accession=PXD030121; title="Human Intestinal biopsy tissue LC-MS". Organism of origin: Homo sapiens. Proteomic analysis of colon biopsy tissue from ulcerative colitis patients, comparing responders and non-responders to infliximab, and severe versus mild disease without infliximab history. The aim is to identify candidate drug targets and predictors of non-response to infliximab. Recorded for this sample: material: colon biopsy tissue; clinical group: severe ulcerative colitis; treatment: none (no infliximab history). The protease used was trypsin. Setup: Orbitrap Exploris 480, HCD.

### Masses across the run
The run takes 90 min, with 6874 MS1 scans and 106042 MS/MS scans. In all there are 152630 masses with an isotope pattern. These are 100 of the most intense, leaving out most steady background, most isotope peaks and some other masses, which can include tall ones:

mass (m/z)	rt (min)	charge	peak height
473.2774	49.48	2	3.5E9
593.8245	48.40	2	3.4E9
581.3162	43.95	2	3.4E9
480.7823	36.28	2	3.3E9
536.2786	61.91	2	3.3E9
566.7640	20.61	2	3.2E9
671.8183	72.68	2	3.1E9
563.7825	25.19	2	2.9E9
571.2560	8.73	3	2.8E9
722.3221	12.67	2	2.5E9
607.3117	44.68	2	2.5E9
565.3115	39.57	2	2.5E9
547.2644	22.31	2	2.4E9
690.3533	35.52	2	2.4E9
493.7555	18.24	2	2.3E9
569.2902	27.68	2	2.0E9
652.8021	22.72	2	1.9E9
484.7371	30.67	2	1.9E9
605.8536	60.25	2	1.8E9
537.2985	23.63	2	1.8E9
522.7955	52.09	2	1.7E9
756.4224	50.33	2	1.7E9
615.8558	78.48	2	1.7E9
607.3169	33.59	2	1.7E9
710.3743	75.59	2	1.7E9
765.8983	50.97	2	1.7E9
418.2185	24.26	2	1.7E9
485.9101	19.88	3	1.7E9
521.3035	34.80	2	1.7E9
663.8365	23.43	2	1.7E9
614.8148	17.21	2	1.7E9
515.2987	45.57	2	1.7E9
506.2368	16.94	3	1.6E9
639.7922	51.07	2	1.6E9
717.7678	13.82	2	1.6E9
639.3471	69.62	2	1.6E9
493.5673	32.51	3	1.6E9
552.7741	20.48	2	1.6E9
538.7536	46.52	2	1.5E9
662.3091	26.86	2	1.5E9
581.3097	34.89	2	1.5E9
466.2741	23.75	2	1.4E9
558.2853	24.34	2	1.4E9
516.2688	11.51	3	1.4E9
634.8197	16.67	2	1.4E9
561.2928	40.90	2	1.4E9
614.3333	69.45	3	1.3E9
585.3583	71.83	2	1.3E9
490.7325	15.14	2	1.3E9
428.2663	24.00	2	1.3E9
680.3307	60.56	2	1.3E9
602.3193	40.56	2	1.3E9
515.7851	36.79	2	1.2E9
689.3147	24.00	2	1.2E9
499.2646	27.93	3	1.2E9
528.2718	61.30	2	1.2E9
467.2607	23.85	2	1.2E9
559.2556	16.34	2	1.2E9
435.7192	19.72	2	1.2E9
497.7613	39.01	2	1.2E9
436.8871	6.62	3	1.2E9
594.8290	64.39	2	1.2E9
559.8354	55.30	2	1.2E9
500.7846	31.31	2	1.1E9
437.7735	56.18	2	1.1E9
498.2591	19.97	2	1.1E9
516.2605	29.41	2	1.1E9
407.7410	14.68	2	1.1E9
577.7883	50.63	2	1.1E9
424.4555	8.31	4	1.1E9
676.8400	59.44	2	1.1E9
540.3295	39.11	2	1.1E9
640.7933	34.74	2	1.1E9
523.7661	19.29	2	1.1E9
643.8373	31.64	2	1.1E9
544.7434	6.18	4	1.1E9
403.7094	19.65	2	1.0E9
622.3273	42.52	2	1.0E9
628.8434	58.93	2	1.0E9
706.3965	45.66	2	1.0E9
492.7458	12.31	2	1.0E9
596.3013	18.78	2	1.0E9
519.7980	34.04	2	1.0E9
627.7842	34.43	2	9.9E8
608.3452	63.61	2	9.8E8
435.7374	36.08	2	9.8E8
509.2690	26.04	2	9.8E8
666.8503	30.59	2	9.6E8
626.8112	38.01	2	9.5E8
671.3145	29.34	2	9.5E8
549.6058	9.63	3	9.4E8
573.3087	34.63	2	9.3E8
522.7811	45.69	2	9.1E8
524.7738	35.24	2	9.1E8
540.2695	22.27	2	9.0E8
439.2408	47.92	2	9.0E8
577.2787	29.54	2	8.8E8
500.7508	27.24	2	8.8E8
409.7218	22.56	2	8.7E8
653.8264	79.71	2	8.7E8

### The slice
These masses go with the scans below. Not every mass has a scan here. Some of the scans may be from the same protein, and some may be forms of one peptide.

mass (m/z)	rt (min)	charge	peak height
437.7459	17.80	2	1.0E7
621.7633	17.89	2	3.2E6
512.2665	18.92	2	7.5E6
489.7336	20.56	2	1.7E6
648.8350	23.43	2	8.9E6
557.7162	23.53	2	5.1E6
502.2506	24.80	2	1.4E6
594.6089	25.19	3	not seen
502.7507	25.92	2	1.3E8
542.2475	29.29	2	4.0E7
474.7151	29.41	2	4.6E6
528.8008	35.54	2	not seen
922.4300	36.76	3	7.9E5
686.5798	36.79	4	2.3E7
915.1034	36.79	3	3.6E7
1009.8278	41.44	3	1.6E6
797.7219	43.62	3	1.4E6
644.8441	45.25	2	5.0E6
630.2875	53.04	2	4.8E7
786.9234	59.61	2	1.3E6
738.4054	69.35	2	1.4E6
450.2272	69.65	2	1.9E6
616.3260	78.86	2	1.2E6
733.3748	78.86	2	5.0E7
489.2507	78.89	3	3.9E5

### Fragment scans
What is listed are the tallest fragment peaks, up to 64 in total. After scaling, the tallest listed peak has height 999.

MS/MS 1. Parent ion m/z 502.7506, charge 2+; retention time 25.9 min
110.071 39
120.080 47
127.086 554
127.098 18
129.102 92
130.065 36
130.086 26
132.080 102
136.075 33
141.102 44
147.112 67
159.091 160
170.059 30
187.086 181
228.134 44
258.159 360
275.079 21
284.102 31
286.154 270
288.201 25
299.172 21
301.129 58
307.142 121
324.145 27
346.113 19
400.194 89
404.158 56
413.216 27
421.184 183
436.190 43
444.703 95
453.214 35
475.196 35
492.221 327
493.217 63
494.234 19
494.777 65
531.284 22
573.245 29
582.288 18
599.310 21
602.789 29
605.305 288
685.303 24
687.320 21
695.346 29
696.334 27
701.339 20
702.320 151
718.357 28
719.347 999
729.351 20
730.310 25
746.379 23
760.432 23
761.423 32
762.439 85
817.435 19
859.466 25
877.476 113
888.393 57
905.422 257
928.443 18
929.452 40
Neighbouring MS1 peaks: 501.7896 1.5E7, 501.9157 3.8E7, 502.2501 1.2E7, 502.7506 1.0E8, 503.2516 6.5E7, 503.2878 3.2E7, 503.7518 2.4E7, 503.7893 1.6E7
Best candidate: VWNLANC(cam)K
Match confidence: 99%
Peak labels: 129.102 (y1-18) | 130.086 (y1-17) | 147.112 (y1) | 159.091 (immonium W) | 228.134 (int(NL)) | 258.159 (a2) | 275.079 (int(NC(cam))) | 286.154 (b2) | 299.172 (int(NLA)) | 301.129 (int(WN)) | 307.142 (y2) | 400.194 (b3) | 404.158 (y3-17) | 421.184 (y3) | 444.703 (y7-17(2+)) | 453.214 (y7(2+)) | 475.196 (y4-17) | 492.221 (y4) | 494.234 (p-17(2+)) | 605.305 (y5) | 702.320 (y6-17) | 719.347 (y6) | 888.393 (y7-17) | 905.422 (y7)
Probable second peptide in the scan: KDLQNFLK, 2+, precursor 503.29. Ions: 599.310 (b5) | 746.379 (b6) | 859.466 (b7) | 877.476 (y7)

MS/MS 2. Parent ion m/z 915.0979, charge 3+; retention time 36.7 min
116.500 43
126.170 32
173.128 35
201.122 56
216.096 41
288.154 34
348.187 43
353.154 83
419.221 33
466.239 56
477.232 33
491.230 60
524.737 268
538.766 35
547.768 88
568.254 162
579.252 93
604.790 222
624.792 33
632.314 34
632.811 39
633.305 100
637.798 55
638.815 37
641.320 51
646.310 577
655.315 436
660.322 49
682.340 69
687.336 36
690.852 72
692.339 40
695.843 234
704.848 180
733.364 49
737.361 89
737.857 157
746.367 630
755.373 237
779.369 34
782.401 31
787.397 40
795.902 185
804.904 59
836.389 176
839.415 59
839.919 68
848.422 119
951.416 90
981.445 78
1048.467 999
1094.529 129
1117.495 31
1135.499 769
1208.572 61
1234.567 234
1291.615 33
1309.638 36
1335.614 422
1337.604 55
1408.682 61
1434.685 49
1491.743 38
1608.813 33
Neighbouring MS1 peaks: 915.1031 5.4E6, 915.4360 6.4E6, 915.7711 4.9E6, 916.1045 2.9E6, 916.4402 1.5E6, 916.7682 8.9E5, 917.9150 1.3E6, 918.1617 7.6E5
Best candidate: TNHIGHTGYLNTVTVSPDGSLC(cam)ASGGK
Match confidence: 90%
Peak labels: 173.128 (int(TV-28)) | 201.122 (int(TV)) | 216.096 (b2) | 288.154 (int(TVS)) | 348.187 (y4) | 353.154 (b3) | 419.221 (y5) | 466.239 (b4) | 491.230 (b9(2+)) | 524.737 (y11(2+)) | 538.766 (b10-18(2+)) | 547.768 (b10(2+)) | 568.254 (y12(2+)) | 579.252 (y6) | 604.790 (b11(2+)) | 646.310 (b12-18(2+)) | 655.315 (b12(2+)) | 660.322 (b6) | 692.339 (y7) | 695.843 (b13-18(2+)) | 704.848 (b13(2+)) | 746.367 (b14-18(2+)) | 755.373 (b14(2+)) | 779.369 (y8) | 795.902 (b15-18(2+)) | 804.904 (b15(2+)) | 836.389 (y9) | 839.415 (b16-18(2+)) | 839.919 (b16-17(2+)) | 848.422 (b16(2+)) | 951.416 (y10) | 981.445 (b9) | 1048.467 (y11) | 1094.529 (b10) | 1117.495 (y12-18) | 1135.499 (y12) | 1208.572 (b11) | 1234.567 (y13) | 1291.615 (b12-18) | 1309.638 (b12) | 1335.614 (y14) | 1408.682 (b13) | 1434.685 (y15) | 1491.743 (b14-18) | 1608.813 (b15)

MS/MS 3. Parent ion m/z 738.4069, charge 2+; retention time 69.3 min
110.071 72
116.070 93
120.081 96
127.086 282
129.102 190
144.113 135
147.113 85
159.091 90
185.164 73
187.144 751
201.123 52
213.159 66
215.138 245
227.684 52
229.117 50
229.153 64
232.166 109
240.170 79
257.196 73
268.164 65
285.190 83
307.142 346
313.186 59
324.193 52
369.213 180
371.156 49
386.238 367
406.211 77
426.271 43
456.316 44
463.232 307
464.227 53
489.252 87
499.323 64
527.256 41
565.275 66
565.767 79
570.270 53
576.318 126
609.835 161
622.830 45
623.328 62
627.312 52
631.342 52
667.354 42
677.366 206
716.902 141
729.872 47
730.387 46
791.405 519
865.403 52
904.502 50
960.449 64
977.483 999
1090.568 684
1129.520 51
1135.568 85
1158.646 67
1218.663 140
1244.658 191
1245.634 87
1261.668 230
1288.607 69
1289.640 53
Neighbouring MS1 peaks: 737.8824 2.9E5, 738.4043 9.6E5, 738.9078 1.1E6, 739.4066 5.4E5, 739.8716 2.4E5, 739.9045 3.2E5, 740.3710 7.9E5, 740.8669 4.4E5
Best candidate: TIK(carb)LWNTLGVC(cam)K
Match confidence: 90%
Peak labels: 129.102 (y1-18) | 147.113 (y1) | 159.091 (immonium W) | 187.144 (a2) | 215.138 (b2) | 257.196 (int(IK(carb)-28)) | 285.190 (int(IK(carb))) | 307.142 (y2) | 369.213 (b3-17) | 386.238 (b3) | 406.211 (y3) | 463.232 (y4) | 489.252 (y8(2+)) | 499.323 (b4) | 576.318 (y5) | 622.830 (y10-17(2+)) | 623.328 (y10-17(2+)+i) | 631.342 (y10(2+)) | 677.366 (y6) | 791.405 (y7) | 960.449 (y8-17) | 977.483 (y8) | 1090.568 (y9) | 1261.668 (y10)

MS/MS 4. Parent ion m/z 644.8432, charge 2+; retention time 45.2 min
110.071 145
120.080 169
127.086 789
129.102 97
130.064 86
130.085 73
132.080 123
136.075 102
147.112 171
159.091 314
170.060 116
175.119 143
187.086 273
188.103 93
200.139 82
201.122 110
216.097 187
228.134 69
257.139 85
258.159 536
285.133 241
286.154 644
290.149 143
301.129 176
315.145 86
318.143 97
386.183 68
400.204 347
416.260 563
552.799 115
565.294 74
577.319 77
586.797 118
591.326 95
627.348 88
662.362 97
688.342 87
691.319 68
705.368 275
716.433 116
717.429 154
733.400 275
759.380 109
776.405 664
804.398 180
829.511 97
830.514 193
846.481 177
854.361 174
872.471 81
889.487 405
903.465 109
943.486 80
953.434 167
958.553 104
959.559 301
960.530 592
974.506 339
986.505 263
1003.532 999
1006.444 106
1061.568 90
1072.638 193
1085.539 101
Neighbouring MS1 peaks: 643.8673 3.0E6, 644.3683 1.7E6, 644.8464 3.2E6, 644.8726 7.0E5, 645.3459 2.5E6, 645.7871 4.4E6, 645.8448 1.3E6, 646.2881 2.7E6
Relative to scan 1, this peptide measures about 284.19 Da heavier. Recurring here: that scan's b2 and y1. Shifted by that mass: that scan's y2 to 591.326 (y4 here), y3 to 705.368 (y5 here), y4 to 776.405 (y6 here), y5 to 889.487 (y7 here), y6 to 1003.532 (y8 here).
Best candidate: VWNLANC(cam)K(carb)LK
Match confidence: 90%
Peak labels: 129.102 (y1-18) | 130.085 (y1-17) | 147.112 (y1) | 159.091 (immonium W) | 258.159 (a2) | 286.154 (b2) | 586.797 (y9-17(2+)) | 591.326 (y4) | 688.342 (y5-17) | 705.368 (y5) | 759.380 (y6-17) | 776.405 (y6) | 889.487 (y7) | 986.505 (y8-17) | 1003.532 (y8)

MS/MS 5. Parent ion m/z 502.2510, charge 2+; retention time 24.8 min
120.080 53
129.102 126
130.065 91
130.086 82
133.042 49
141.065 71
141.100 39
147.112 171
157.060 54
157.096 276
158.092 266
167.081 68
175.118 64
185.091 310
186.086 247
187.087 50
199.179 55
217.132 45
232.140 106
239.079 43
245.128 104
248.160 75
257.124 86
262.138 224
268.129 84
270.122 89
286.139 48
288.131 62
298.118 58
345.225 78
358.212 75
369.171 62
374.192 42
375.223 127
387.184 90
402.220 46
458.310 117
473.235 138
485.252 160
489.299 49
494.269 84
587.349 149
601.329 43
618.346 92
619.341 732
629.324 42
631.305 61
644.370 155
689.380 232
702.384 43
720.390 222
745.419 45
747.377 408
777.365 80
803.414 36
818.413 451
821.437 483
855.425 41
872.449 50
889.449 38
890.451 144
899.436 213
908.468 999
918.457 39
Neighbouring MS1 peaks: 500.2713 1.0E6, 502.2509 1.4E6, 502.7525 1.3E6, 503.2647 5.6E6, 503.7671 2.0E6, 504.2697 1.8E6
Best candidate: NAAC(cam)ELLGR
Match confidence: 99%
Peak labels: 133.042 (immonium C(cam)) | 158.092 (a2) | 175.118 (y1) | 186.086 (b2) | 232.140 (y2) | 257.124 (b3) | 345.225 (y3) | 374.192 (y6(2+)) | 458.310 (y4) | 587.349 (y5) | 747.377 (y6) | 818.413 (y7) | 889.449 (y8)

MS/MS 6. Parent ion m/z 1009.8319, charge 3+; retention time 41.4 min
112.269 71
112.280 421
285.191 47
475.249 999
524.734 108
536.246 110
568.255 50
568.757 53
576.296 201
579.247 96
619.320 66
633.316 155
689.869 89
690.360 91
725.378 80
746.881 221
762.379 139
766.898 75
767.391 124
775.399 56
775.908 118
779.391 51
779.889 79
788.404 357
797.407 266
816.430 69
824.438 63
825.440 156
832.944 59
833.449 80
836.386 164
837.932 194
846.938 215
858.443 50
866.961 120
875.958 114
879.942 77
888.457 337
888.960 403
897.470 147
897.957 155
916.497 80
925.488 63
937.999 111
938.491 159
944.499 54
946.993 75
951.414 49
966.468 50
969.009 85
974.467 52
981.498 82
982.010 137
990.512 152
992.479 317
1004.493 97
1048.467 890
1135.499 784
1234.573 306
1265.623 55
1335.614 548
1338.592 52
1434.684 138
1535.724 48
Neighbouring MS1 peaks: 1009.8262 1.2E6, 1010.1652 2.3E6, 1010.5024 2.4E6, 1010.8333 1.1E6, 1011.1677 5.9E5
Best candidate: LK(carb)TNHIGHTGYLNTVTVSPDGSLC(cam)ASGGK
Match confidence: 35%
Peak labels: 285.191 (b2) | 524.734 (y11(2+)) | 568.255 (y12(2+)) | 568.757 (y12(2+)+i) | 579.247 (y6) | 619.320 (b5-18) | 633.316 (b11(2+)) | 689.869 (b12(2+)) | 746.881 (b13(2+)) | 788.404 (b14-18(2+)) | 797.407 (b14(2+)) | 836.386 (y9) | 837.932 (b15-18(2+)) | 846.938 (b15(2+)) | 888.457 (b16-18(2+)) | 888.960 (b16-17(2+)) | 897.470 (b16(2+)) | 937.999 (b17-18(2+)) | 938.491 (b17-17(2+)) | 944.499 (b8) | 946.993 (b17(2+)) | 951.414 (y10) | 981.498 (b18-18(2+)) | 982.010 (b18-17(2+)) | 990.512 (b18(2+)) | 1048.467 (y11) | 1135.499 (y12) | 1234.573 (y13) | 1265.623 (b11) | 1335.614 (y14) | 1434.684 (y15) | 1535.724 (y16)

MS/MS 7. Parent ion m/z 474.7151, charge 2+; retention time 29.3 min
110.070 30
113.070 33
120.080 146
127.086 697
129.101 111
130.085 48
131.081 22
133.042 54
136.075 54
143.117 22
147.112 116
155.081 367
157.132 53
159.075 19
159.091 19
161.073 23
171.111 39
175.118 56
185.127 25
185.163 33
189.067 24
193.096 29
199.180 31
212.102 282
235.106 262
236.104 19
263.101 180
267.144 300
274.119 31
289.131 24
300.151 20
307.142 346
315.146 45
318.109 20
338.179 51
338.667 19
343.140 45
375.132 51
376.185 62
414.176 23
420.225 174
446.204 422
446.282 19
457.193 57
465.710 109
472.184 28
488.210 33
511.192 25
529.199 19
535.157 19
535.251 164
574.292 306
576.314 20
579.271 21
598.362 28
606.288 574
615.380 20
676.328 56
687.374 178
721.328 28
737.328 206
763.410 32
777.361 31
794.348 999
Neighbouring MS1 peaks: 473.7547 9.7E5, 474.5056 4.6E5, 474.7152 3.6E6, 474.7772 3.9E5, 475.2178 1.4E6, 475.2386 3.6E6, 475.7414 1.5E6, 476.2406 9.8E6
Best candidate: GPGMADIC(cam)K
Match confidence: 99%
Peak labels: 127.086 (a2) | 129.101 (y1-18) | 130.085 (y1-17) | 133.042 (immonium C(cam)) | 147.112 (y1) | 155.081 (b2) | 161.073 (int(GM-28)) | 189.067 (int(GM)) | 212.102 (b3) | 274.119 (int(IC(cam))) | 289.131 (y2-18) | 300.151 (int(ADI)) | 307.142 (y2) | 315.146 (a4) | 318.109 (int(MAD)) | 343.140 (b4) | 375.132 (int(GMAD)) | 414.176 (b5) | 420.225 (y3) | 446.204 (y8(2+)) | 465.710 (p-18(2+)) | 472.184 (int(PGMAD)) | 511.192 (b6-18) | 529.199 (b6) | 535.251 (y4) | 606.288 (y5) | 737.328 (y6) | 794.348 (y7)

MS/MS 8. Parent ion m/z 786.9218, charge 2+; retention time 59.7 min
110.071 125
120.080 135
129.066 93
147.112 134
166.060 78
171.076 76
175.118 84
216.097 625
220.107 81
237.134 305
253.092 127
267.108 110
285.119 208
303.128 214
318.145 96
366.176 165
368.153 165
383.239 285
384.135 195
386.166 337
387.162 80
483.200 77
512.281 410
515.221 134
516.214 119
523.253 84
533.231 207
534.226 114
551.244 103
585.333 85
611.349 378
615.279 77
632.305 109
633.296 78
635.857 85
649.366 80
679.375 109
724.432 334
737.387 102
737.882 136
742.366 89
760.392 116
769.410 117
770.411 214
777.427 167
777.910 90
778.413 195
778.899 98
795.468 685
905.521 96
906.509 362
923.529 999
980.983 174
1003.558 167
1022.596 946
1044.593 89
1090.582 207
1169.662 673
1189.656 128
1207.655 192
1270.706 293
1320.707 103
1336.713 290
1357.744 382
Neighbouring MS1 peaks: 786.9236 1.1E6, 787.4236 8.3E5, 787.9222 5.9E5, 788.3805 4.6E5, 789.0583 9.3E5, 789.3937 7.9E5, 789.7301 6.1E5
Best candidate: TNSTFVQALVEHVK
Match confidence: 99%
Peak labels: 110.071 (immonium H) | 120.080 (immonium F) | 147.112 (y1) | 216.097 (b2) | 237.134 (int(HV)) | 267.108 (int(EH)) | 285.119 (b3-18) | 303.128 (b3) | 366.176 (int(VEH)) | 383.239 (y3) | 386.166 (b4-18) | 512.281 (y4) | 523.253 (a5) | 533.231 (b5-18) | 551.244 (b5) | 585.333 (y10(2+)) | 611.349 (y5) | 632.305 (b6-18) | 635.857 (y11(2+)) | 679.375 (y12(2+)) | 724.432 (y6) | 777.910 (p-18(2+)) | 778.413 (p-17(2+)) | 795.468 (y7) | 905.521 (y8-18) | 906.509 (y8-17) | 923.529 (y8) | 1022.596 (y9) | 1169.662 (y10) | 1270.706 (y11) | 1357.744 (y12)

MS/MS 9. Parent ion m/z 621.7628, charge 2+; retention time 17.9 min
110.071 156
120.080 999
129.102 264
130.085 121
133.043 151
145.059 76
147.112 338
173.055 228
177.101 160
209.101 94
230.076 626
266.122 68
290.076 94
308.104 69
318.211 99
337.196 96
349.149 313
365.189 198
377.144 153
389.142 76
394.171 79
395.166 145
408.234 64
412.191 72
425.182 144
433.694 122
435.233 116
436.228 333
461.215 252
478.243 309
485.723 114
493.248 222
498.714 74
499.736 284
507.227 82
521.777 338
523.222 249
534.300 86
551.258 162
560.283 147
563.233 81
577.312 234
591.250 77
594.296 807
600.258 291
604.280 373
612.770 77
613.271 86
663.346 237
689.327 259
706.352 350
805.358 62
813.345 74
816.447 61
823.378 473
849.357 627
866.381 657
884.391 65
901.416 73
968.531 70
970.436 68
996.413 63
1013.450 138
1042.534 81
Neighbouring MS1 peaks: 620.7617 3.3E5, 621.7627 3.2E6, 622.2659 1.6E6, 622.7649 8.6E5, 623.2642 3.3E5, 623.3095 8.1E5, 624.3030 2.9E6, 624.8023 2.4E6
Best candidate: DGGFC(cam)EVC(cam)K(carb)K
Match confidence: 90%
Peak labels: 120.080 (immonium F) | 129.102 (y1-18) | 130.085 (y1-17) | 133.043 (immonium C(cam)) | 145.059 (a2) | 147.112 (y1) | 173.055 (b2) | 230.076 (b3) | 308.104 (int(FC(cam))) | 318.211 (y2) | 349.149 (a4) | 377.144 (b4) | 425.182 (y6-17(2+)) | 433.694 (y6(2+)) | 461.215 (y3-17) | 478.243 (y3) | 498.714 (y7-17(2+)) | 507.227 (y7(2+)) | 560.283 (y4-17) | 577.312 (y4) | 689.327 (y5-17) | 706.352 (y5) | 849.357 (y6-17) | 866.381 (y6) | 1013.450 (y7)

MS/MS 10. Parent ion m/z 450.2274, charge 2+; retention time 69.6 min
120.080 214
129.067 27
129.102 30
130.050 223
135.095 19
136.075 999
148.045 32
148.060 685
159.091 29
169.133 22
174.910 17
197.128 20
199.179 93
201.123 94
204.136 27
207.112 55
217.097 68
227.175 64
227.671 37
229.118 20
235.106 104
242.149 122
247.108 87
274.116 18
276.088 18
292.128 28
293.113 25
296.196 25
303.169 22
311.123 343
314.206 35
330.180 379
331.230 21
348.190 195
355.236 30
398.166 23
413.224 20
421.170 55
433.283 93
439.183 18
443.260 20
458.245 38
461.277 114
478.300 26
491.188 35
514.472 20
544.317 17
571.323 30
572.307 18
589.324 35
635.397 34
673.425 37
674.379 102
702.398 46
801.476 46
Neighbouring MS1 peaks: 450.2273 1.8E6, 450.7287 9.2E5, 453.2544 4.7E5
Best candidate: FSLLQYE
Match confidence: 95%
Peak labels: 120.080 (immonium F) | 130.050 (y1-18) | 136.075 (immonium Y) | 148.060 (y1) | 199.179 (int(LL-28)) | 201.123 (int(SL)) | 207.112 (a2) | 217.097 (b2-18) | 227.175 (int(LL)) | 235.106 (b2) | 242.149 (int(LQ)) | 292.128 (int(QY)) | 293.113 (y2-18) | 296.196 (int(SLL-18)) | 311.123 (y2) | 314.206 (int(SLL)) | 330.180 (b3-18) | 348.190 (b3) | 355.236 (int(LLQ)) | 421.170 (y3-18) | 439.183 (y3) | 443.260 (b4-18) | 461.277 (b4) | 571.323 (b5-18) | 572.307 (b5-17) | 589.324 (b5)

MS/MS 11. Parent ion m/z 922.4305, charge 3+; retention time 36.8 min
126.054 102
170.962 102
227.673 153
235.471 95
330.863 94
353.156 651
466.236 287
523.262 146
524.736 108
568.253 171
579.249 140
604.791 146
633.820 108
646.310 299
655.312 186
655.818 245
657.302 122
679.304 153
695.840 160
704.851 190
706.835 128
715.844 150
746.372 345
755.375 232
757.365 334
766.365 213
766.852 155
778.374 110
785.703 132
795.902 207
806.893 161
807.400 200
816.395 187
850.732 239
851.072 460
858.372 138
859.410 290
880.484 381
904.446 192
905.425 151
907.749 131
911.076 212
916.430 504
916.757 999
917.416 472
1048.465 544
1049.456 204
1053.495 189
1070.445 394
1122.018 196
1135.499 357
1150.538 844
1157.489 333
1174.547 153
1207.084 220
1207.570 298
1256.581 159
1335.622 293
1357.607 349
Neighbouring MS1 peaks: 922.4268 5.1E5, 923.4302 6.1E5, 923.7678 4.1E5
Best candidate: not identified

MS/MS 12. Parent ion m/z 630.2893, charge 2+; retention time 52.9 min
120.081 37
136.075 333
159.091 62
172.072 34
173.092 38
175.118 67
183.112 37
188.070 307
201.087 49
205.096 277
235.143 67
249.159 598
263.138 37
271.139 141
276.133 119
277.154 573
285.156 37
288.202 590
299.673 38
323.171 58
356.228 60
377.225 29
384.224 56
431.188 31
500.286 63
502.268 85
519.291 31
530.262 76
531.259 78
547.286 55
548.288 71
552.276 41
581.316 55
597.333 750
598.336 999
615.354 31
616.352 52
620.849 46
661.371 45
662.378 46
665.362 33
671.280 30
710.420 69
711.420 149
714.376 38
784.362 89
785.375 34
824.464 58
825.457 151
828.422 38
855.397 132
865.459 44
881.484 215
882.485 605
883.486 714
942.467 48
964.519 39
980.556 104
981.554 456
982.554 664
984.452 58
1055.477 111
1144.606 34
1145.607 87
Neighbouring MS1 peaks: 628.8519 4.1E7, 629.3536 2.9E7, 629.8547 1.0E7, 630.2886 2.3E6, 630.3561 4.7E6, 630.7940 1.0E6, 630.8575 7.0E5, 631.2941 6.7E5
Best candidate: AEPPQC(cam)TSLAW
Match confidence: 25%
Peak labels: 159.091 (immonium W) | 173.092 (a2) | 201.087 (b2) | 205.096 (y1) | 276.133 (y2) | 984.452 (b9) | 1055.477 (b10)

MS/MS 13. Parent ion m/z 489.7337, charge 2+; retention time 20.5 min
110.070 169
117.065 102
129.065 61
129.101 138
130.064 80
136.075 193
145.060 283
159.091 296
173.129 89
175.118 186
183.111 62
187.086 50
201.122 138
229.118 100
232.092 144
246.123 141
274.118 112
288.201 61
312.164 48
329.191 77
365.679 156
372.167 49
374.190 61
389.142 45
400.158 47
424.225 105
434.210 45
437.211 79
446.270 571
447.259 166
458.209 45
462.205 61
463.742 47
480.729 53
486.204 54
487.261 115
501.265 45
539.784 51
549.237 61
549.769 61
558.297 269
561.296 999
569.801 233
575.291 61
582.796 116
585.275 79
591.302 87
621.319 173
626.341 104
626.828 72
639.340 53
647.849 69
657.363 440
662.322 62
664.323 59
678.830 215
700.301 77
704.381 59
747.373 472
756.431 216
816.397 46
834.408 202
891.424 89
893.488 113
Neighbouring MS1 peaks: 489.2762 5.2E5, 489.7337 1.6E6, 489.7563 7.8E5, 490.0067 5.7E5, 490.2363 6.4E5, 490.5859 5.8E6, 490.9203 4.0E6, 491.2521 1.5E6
Best candidate: SGSWDGTLR
Match confidence: 99%
Peak labels: 117.065 (a2) | 145.060 (b2) | 159.091 (immonium W) | 175.118 (y1) | 232.092 (b3) | 246.123 (int(SW-28)) | 274.118 (int(SW)) | 288.201 (y2) | 365.679 (y6-17(2+)) | 374.190 (y6(2+)) | 389.142 (int(SWD)) | 400.158 (b4-18) | 437.211 (y8-18(2+)) | 446.270 (y4) | 480.729 (p-18(2+)) | 561.296 (y5) | 747.373 (y6) | 816.397 (y7-18) | 834.408 (y7) | 891.424 (y8)

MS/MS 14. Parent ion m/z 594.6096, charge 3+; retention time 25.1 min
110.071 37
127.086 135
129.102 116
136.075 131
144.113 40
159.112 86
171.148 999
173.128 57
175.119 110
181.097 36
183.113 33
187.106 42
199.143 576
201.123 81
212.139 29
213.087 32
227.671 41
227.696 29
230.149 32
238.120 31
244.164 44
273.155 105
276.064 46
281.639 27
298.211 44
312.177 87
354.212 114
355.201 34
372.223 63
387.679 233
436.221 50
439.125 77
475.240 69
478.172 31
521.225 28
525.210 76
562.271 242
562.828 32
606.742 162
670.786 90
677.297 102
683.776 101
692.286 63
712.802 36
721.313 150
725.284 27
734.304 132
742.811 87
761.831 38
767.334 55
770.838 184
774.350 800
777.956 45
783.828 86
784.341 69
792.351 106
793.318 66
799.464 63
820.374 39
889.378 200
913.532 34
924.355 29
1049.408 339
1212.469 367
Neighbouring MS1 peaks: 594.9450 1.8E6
Best candidate: VVVTK(carb)YC(cam)DPDSYHR
Match confidence: 90%
Peak labels: 110.071 (immonium H) | 136.075 (immonium Y) | 171.148 (a2) | 173.128 (int(VT-28)) | 175.119 (y1) | 183.113 (int(VT-18)) | 199.143 (b2) | 201.123 (int(VT)) | 213.087 (int(DP)) | 238.120 (y3(2+)) | 273.155 (int(TK(carb))) | 276.064 (int(C(cam)D)) | 281.639 (y4(2+)) | 298.211 (b3) | 312.177 (y2) | 354.212 (int(VTK(carb)-18)) | 372.223 (int(VTK(carb))) | 387.679 (y6(2+)) | 436.221 (int(TK(carb)Y)) | 439.125 (int(YC(cam)D)) | 475.240 (y3) | 525.210 (y8(2+)) | 562.271 (y4) | 606.742 (y9(2+)) | 677.297 (y5) | 683.776 (y10-17(2+)) | 692.286 (y10(2+)) | 734.304 (y11-17(2+)) | 742.811 (y11(2+)) | 774.350 (y6) | 783.828 (y12-17(2+)) | 792.351 (y12(2+)) | 889.378 (y7) | 1049.408 (y8) | 1212.469 (y9)

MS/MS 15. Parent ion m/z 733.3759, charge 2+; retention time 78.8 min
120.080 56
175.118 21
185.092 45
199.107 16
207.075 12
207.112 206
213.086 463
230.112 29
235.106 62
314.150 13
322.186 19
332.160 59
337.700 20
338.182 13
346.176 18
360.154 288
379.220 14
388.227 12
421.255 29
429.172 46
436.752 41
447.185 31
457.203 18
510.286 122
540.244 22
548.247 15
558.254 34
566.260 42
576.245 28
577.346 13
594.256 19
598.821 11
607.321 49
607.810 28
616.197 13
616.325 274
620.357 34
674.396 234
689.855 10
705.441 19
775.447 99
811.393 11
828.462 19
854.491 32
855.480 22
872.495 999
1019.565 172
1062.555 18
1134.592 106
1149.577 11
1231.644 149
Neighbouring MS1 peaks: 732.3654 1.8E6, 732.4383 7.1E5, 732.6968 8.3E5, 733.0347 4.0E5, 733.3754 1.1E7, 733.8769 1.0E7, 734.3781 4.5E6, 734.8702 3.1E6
Best candidate: SFPDFPTPGVVFR
Match confidence: 99%
Peak labels: 120.080 (immonium F) | 175.118 (y1) | 185.092 (int(PD-28)) | 199.107 (int(PT)) | 207.112 (a2) | 213.086 (int(PD)) | 235.106 (b2) | 314.150 (b3-18) | 322.186 (y2) | 332.160 (b3) | 337.700 (y6(2+)) | 346.176 (int(FPT)) | 360.154 (int(FPD)) | 379.220 (y7-18(2+)) | 388.227 (y7(2+)) | 421.255 (y3) | 429.172 (b4-18) | 436.752 (y8(2+)) | 447.185 (b4) | 510.286 (y9(2+)) | 558.254 (int(PDFPT)) | 566.260 (a5) | 576.245 (b5-18) | 577.346 (y5) | 594.256 (b5) | 607.321 (y11-18(2+)) | 607.810 (y11-17(2+)) | 616.325 (y11(2+)) | 674.396 (y6) | 689.855 (y12(2+)) | 775.447 (y7) | 854.491 (y8-18) | 872.495 (y8) | 1019.565 (y9) | 1134.592 (y10) | 1231.644 (y11)

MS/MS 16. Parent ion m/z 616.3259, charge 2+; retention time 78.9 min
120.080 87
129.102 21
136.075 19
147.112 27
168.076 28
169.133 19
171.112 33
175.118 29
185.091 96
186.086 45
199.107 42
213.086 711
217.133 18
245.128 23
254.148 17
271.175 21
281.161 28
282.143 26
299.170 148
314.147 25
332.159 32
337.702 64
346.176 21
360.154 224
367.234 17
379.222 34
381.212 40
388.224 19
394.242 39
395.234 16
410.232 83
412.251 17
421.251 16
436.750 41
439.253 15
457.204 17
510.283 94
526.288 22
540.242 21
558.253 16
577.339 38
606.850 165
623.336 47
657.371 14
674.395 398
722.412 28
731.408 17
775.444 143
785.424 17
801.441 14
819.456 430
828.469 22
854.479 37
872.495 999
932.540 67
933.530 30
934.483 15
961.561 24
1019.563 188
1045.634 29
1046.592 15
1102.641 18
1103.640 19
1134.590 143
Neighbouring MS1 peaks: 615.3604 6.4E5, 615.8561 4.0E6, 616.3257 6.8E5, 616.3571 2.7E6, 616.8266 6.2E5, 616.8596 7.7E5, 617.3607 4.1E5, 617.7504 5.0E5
Relative to scan 15, this peptide measures about 234.10 Da lighter. The two peak together, so the shorter may have broken off the longer in the ion source. Recurring here: scan 15's y6(2+), y7, y7(2+), y8, y8(2+), y9, y9(2+) and y10. Moved by the same mass: scan 15's b4 to 213.086 (b2 here), b5 to 360.154 (b3 here).
Best candidate: PDFPTPGVVFR
Match confidence: 99%
Peak labels: 120.080 (immonium F) | 171.112 (int(PT-28)) | 175.118 (y1) | 185.091 (a2) | 199.107 (int(PT)) | 213.086 (b2) | 217.133 (int(FP-28)) | 245.128 (int(FP)) | 254.148 (int(PGV)) | 332.159 (a3) | 337.702 (y6(2+)) | 346.176 (int(FPT)) | 360.154 (b3) | 379.222 (y7-18(2+)) | 388.224 (y7(2+)) | 421.251 (y3) | 436.750 (y8(2+)) | 457.204 (b4) | 510.283 (y9(2+)) | 540.242 (b5-18) | 558.253 (b5) | 577.339 (y5) | 657.371 (y6-17) | 674.395 (y6) | 775.444 (y7) | 854.479 (y8-18) | 872.495 (y8) | 1019.563 (y9) | 1134.590 (y10)

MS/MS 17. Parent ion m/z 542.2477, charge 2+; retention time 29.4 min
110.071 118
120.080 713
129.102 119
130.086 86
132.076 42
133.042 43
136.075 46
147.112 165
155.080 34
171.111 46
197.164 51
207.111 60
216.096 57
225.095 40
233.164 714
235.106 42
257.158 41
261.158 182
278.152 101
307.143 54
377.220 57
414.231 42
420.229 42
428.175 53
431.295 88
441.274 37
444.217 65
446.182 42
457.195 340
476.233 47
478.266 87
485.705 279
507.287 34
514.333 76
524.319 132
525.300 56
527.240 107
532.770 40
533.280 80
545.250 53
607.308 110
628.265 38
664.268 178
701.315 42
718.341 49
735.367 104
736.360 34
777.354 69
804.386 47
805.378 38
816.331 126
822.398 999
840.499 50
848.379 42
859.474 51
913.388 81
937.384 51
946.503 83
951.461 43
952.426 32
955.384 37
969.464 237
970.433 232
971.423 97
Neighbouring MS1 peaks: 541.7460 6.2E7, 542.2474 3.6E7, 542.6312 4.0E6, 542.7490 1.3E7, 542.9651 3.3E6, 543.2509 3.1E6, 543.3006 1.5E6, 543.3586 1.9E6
Relative to scan 7, the neutral mass is about 135.07 Da heavier. Shared peaks include scan 7's y1, y2 and y3. Shifted by that mass: scan 7's b6 to 664.268 (b7 here).
Best candidate: LGPGMADIC(cam)K plus a sodium ion in place of a proton (+21.982 Da), site not determined
Match confidence: 90%
Peak labels: 129.102 (y1-18) | 130.086 (y1-17) | 133.042 (immonium C(cam)) | 147.112 (y1) | 171.111 (b2) | 307.143 (y2) | 420.229 (y3) | 457.195 (y8(2+)) | 485.705 (y9(2+)) | 628.265 (y5) | 664.268 (b7) | 777.354 (b8) | 816.331 (y7) | 913.388 (y8) | 937.384 (b9)

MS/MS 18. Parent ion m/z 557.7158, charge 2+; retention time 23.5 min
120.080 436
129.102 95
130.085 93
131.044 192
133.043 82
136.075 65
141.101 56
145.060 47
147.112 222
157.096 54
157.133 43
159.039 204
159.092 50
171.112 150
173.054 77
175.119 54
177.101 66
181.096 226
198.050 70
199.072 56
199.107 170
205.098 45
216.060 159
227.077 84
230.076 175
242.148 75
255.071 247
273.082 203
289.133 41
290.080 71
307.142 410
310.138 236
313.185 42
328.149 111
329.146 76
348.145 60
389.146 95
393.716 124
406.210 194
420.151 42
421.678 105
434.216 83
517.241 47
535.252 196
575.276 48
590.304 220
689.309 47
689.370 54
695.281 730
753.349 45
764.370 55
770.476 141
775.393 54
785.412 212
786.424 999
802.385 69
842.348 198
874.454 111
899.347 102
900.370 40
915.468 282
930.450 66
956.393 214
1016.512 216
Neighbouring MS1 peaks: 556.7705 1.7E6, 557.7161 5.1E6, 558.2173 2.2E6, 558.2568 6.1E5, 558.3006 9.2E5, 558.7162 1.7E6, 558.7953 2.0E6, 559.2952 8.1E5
Best candidate: (carb)-DGGFC(cam)EVC(cam)K
Match confidence: 90%
Peak labels: 120.080 (immonium F) | 129.102 (y1-18) | 130.085 (y1-17) | 131.044 (a1) | 133.043 (immonium C(cam)) | 147.112 (y1) | 159.039 (b1) | 198.050 (b2-18) | 216.060 (b2) | 255.071 (b3-18) | 273.082 (b3) | 289.133 (y2-18) | 290.080 (int(C(cam)E)) | 307.142 (y2) | 348.145 (y5(2+)) | 389.146 (int(C(cam)EV)) | 406.210 (y3) | 420.151 (b4) | 421.678 (y6(2+)) | 517.241 (y4-18) | 535.252 (y4) | 695.281 (y5) | 842.348 (y6) | 956.393 (y8)

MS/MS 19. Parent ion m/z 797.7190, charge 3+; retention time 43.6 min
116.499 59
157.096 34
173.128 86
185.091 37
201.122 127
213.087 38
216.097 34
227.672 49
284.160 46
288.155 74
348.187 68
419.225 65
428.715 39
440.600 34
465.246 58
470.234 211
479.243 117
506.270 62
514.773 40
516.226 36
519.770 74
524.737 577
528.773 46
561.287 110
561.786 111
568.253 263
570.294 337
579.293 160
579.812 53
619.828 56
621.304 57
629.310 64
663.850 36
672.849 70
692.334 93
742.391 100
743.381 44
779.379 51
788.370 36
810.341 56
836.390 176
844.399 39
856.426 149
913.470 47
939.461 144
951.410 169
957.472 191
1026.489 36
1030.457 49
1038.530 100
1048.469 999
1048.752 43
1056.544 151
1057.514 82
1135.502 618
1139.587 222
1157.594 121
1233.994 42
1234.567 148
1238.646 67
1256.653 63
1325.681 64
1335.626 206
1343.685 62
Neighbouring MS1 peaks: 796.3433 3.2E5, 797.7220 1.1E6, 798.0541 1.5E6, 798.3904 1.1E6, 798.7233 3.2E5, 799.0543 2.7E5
Relative to scan 2, this peptide measures about 352.14 Da lighter. Shared peaks include scan 2's y9, y10, y11, y11(2+), y12, y12(2+), y13 and y14. Shifted by that mass, divided by the ion's charge: scan 2's b9 to 629.310 (b6 here), b10 to 742.391 (b7 here), b11 to 856.426 (b8 here), b11(2+) to 428.715 (b8(2+) here), b12(2+) to 479.243 (b9(2+) here).
Best candidate: IGHTGYLNTVTVSPDGSLC(cam)ASGGK
Match confidence: 99%
Peak labels: 157.096 (int(SP-28)) | 173.128 (int(TV-28)) | 185.091 (int(SP)) | 201.122 (int(TV)) | 213.087 (int(PD)) | 216.097 (int(NT)) | 284.160 (int(VSP)) | 288.155 (int(TVS)) | 348.187 (y4) | 419.225 (y5) | 428.715 (b8(2+)) | 470.234 (b9-18(2+)) | 479.243 (b9(2+)) | 516.226 (y11-17(2+)) | 519.770 (b10-18(2+)) | 524.737 (y11(2+)) | 528.773 (b10(2+)) | 568.253 (y12(2+)) | 570.294 (b11-18(2+)) | 579.293 (b11(2+)) | 619.828 (b12-18(2+)) | 629.310 (b6) | 663.850 (b13-17(2+)) | 692.334 (y7) | 742.391 (b7) | 779.379 (y8) | 836.390 (y9) | 856.426 (b8) | 939.461 (b9-18) | 951.410 (y10) | 957.472 (b9) | 1030.457 (y11-18) | 1038.530 (b10-18) | 1048.469 (y11) | 1056.544 (b10) | 1057.514 (b21-17(2+)) | 1135.502 (y12) | 1139.587 (b11-18) | 1157.594 (b11) | 1234.567 (y13) | 1238.646 (b12-18) | 1256.653 (b12) | 1325.681 (b13-18) | 1335.626 (y14) | 1343.685 (b13)

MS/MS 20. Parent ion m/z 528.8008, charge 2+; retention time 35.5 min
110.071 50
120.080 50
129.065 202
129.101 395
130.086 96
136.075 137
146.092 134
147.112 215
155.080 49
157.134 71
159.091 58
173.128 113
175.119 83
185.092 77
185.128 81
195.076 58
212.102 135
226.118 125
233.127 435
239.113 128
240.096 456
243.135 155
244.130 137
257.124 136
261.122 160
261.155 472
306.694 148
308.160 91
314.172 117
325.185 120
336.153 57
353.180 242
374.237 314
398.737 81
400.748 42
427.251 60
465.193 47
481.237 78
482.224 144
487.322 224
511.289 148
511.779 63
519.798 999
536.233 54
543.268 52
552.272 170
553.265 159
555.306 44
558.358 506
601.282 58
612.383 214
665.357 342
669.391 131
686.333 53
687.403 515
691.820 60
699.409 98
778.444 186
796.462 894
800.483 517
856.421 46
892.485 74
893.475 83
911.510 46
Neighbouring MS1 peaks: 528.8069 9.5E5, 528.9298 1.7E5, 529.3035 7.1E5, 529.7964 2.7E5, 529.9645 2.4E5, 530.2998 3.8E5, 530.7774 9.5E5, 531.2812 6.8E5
Best candidate: QQLEALLNK
Match confidence: 90%
Peak labels: 129.101 (y1-18) | 130.086 (y1-17) | 147.112 (y1) | 157.134 (int(AL-28)) | 185.128 (int(AL)) | 239.113 (b2-18) | 240.096 (b2-17) | 243.135 (int(LE)) | 244.130 (y2-17) | 257.124 (b2) | 261.155 (y2) | 314.172 (int(LEA)) | 353.180 (b3-17) | 374.237 (y3) | 400.748 (y7(2+)) | 427.251 (int(LEAL)) | 481.237 (b4-18) | 482.224 (b4-17) | 487.322 (y4) | 519.798 (p-18(2+)) | 552.272 (b5-18) | 553.265 (b5-17) | 558.358 (y5) | 665.357 (b6-18) | 669.391 (y6-18) | 687.403 (y6) | 778.444 (b7-18) | 796.462 (b7) | 800.483 (y7) | 892.485 (b8-18) | 893.475 (b8-17) | 911.510 (y8-17)

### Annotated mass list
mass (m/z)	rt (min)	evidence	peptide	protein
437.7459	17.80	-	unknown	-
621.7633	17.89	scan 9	DGGFC(cam)EVC(cam)K(carb)K	PSAP
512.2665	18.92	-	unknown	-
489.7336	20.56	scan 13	SGSWDGTLR	RACK1
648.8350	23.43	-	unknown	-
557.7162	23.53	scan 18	(carb)-DGGFC(cam)EVC(cam)K	PSAP
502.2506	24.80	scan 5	NAAC(cam)ELLGR	APRT
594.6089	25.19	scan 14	VVVTK(carb)YC(cam)DPDSYHR	U2AF2
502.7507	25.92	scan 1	VWNLANC(cam)K	RACK1
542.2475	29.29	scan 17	LGPGMADIC(cam)K plus a sodium ion in place of a proton (+21.982 Da), site not determined	PSAP
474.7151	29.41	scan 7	GPGMADIC(cam)K	PSAP
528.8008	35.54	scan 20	QQLEALLNK	NAA38
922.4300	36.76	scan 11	unknown	-
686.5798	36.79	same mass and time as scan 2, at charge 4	TNHIGHTGYLNTVTVSPDGSLC(cam)ASGGK	RACK1
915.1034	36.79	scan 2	TNHIGHTGYLNTVTVSPDGSLC(cam)ASGGK	RACK1
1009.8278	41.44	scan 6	LK(carb)TNHIGHTGYLNTVTVSPDGSLC(cam)ASGGK (only a guess)	RACK1, if the peptide is right
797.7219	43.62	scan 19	IGHTGYLNTVTVSPDGSLC(cam)ASGGK	RACK1
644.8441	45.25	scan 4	VWNLANC(cam)K(carb)LK	RACK1
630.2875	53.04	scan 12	AEPPQC(cam)TSLAW (only a guess)	RACK1, if the peptide is right
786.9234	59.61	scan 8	TNSTFVQALVEHVK	PSAP
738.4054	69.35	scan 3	TIK(carb)LWNTLGVC(cam)K	RACK1
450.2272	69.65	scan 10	FSLLQYE	APRT
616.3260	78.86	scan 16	PDFPTPGVVFR	APRT
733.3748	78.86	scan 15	SFPDFPTPGVVFR	APRT
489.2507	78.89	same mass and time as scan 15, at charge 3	SFPDFPTPGVVFR	APRT

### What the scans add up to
- Scans 1, 2, 3, 4, 13 and 19: 6 peptides of Small ribosomal subunit protein RACK1 (RACK1, P63244). These scans cover residues 80-88, 128-139 and 176-212 of its 317 residues. Scans 6 and 12 may belong here too.
- Scans 5, 10, 15 and 16: 4 peptides of Adenine phosphoribosyltransferase (APRT, P07741). These scans cover residues 15-27, 137-145 and 174-180 of its 180 residues.
- Scans 7, 8, 9, 17 and 18: 5 peptides of Prosaposin (PSAP, P07602). These scans cover residues 214-227, 233-242 and 405-414 of its 524 residues.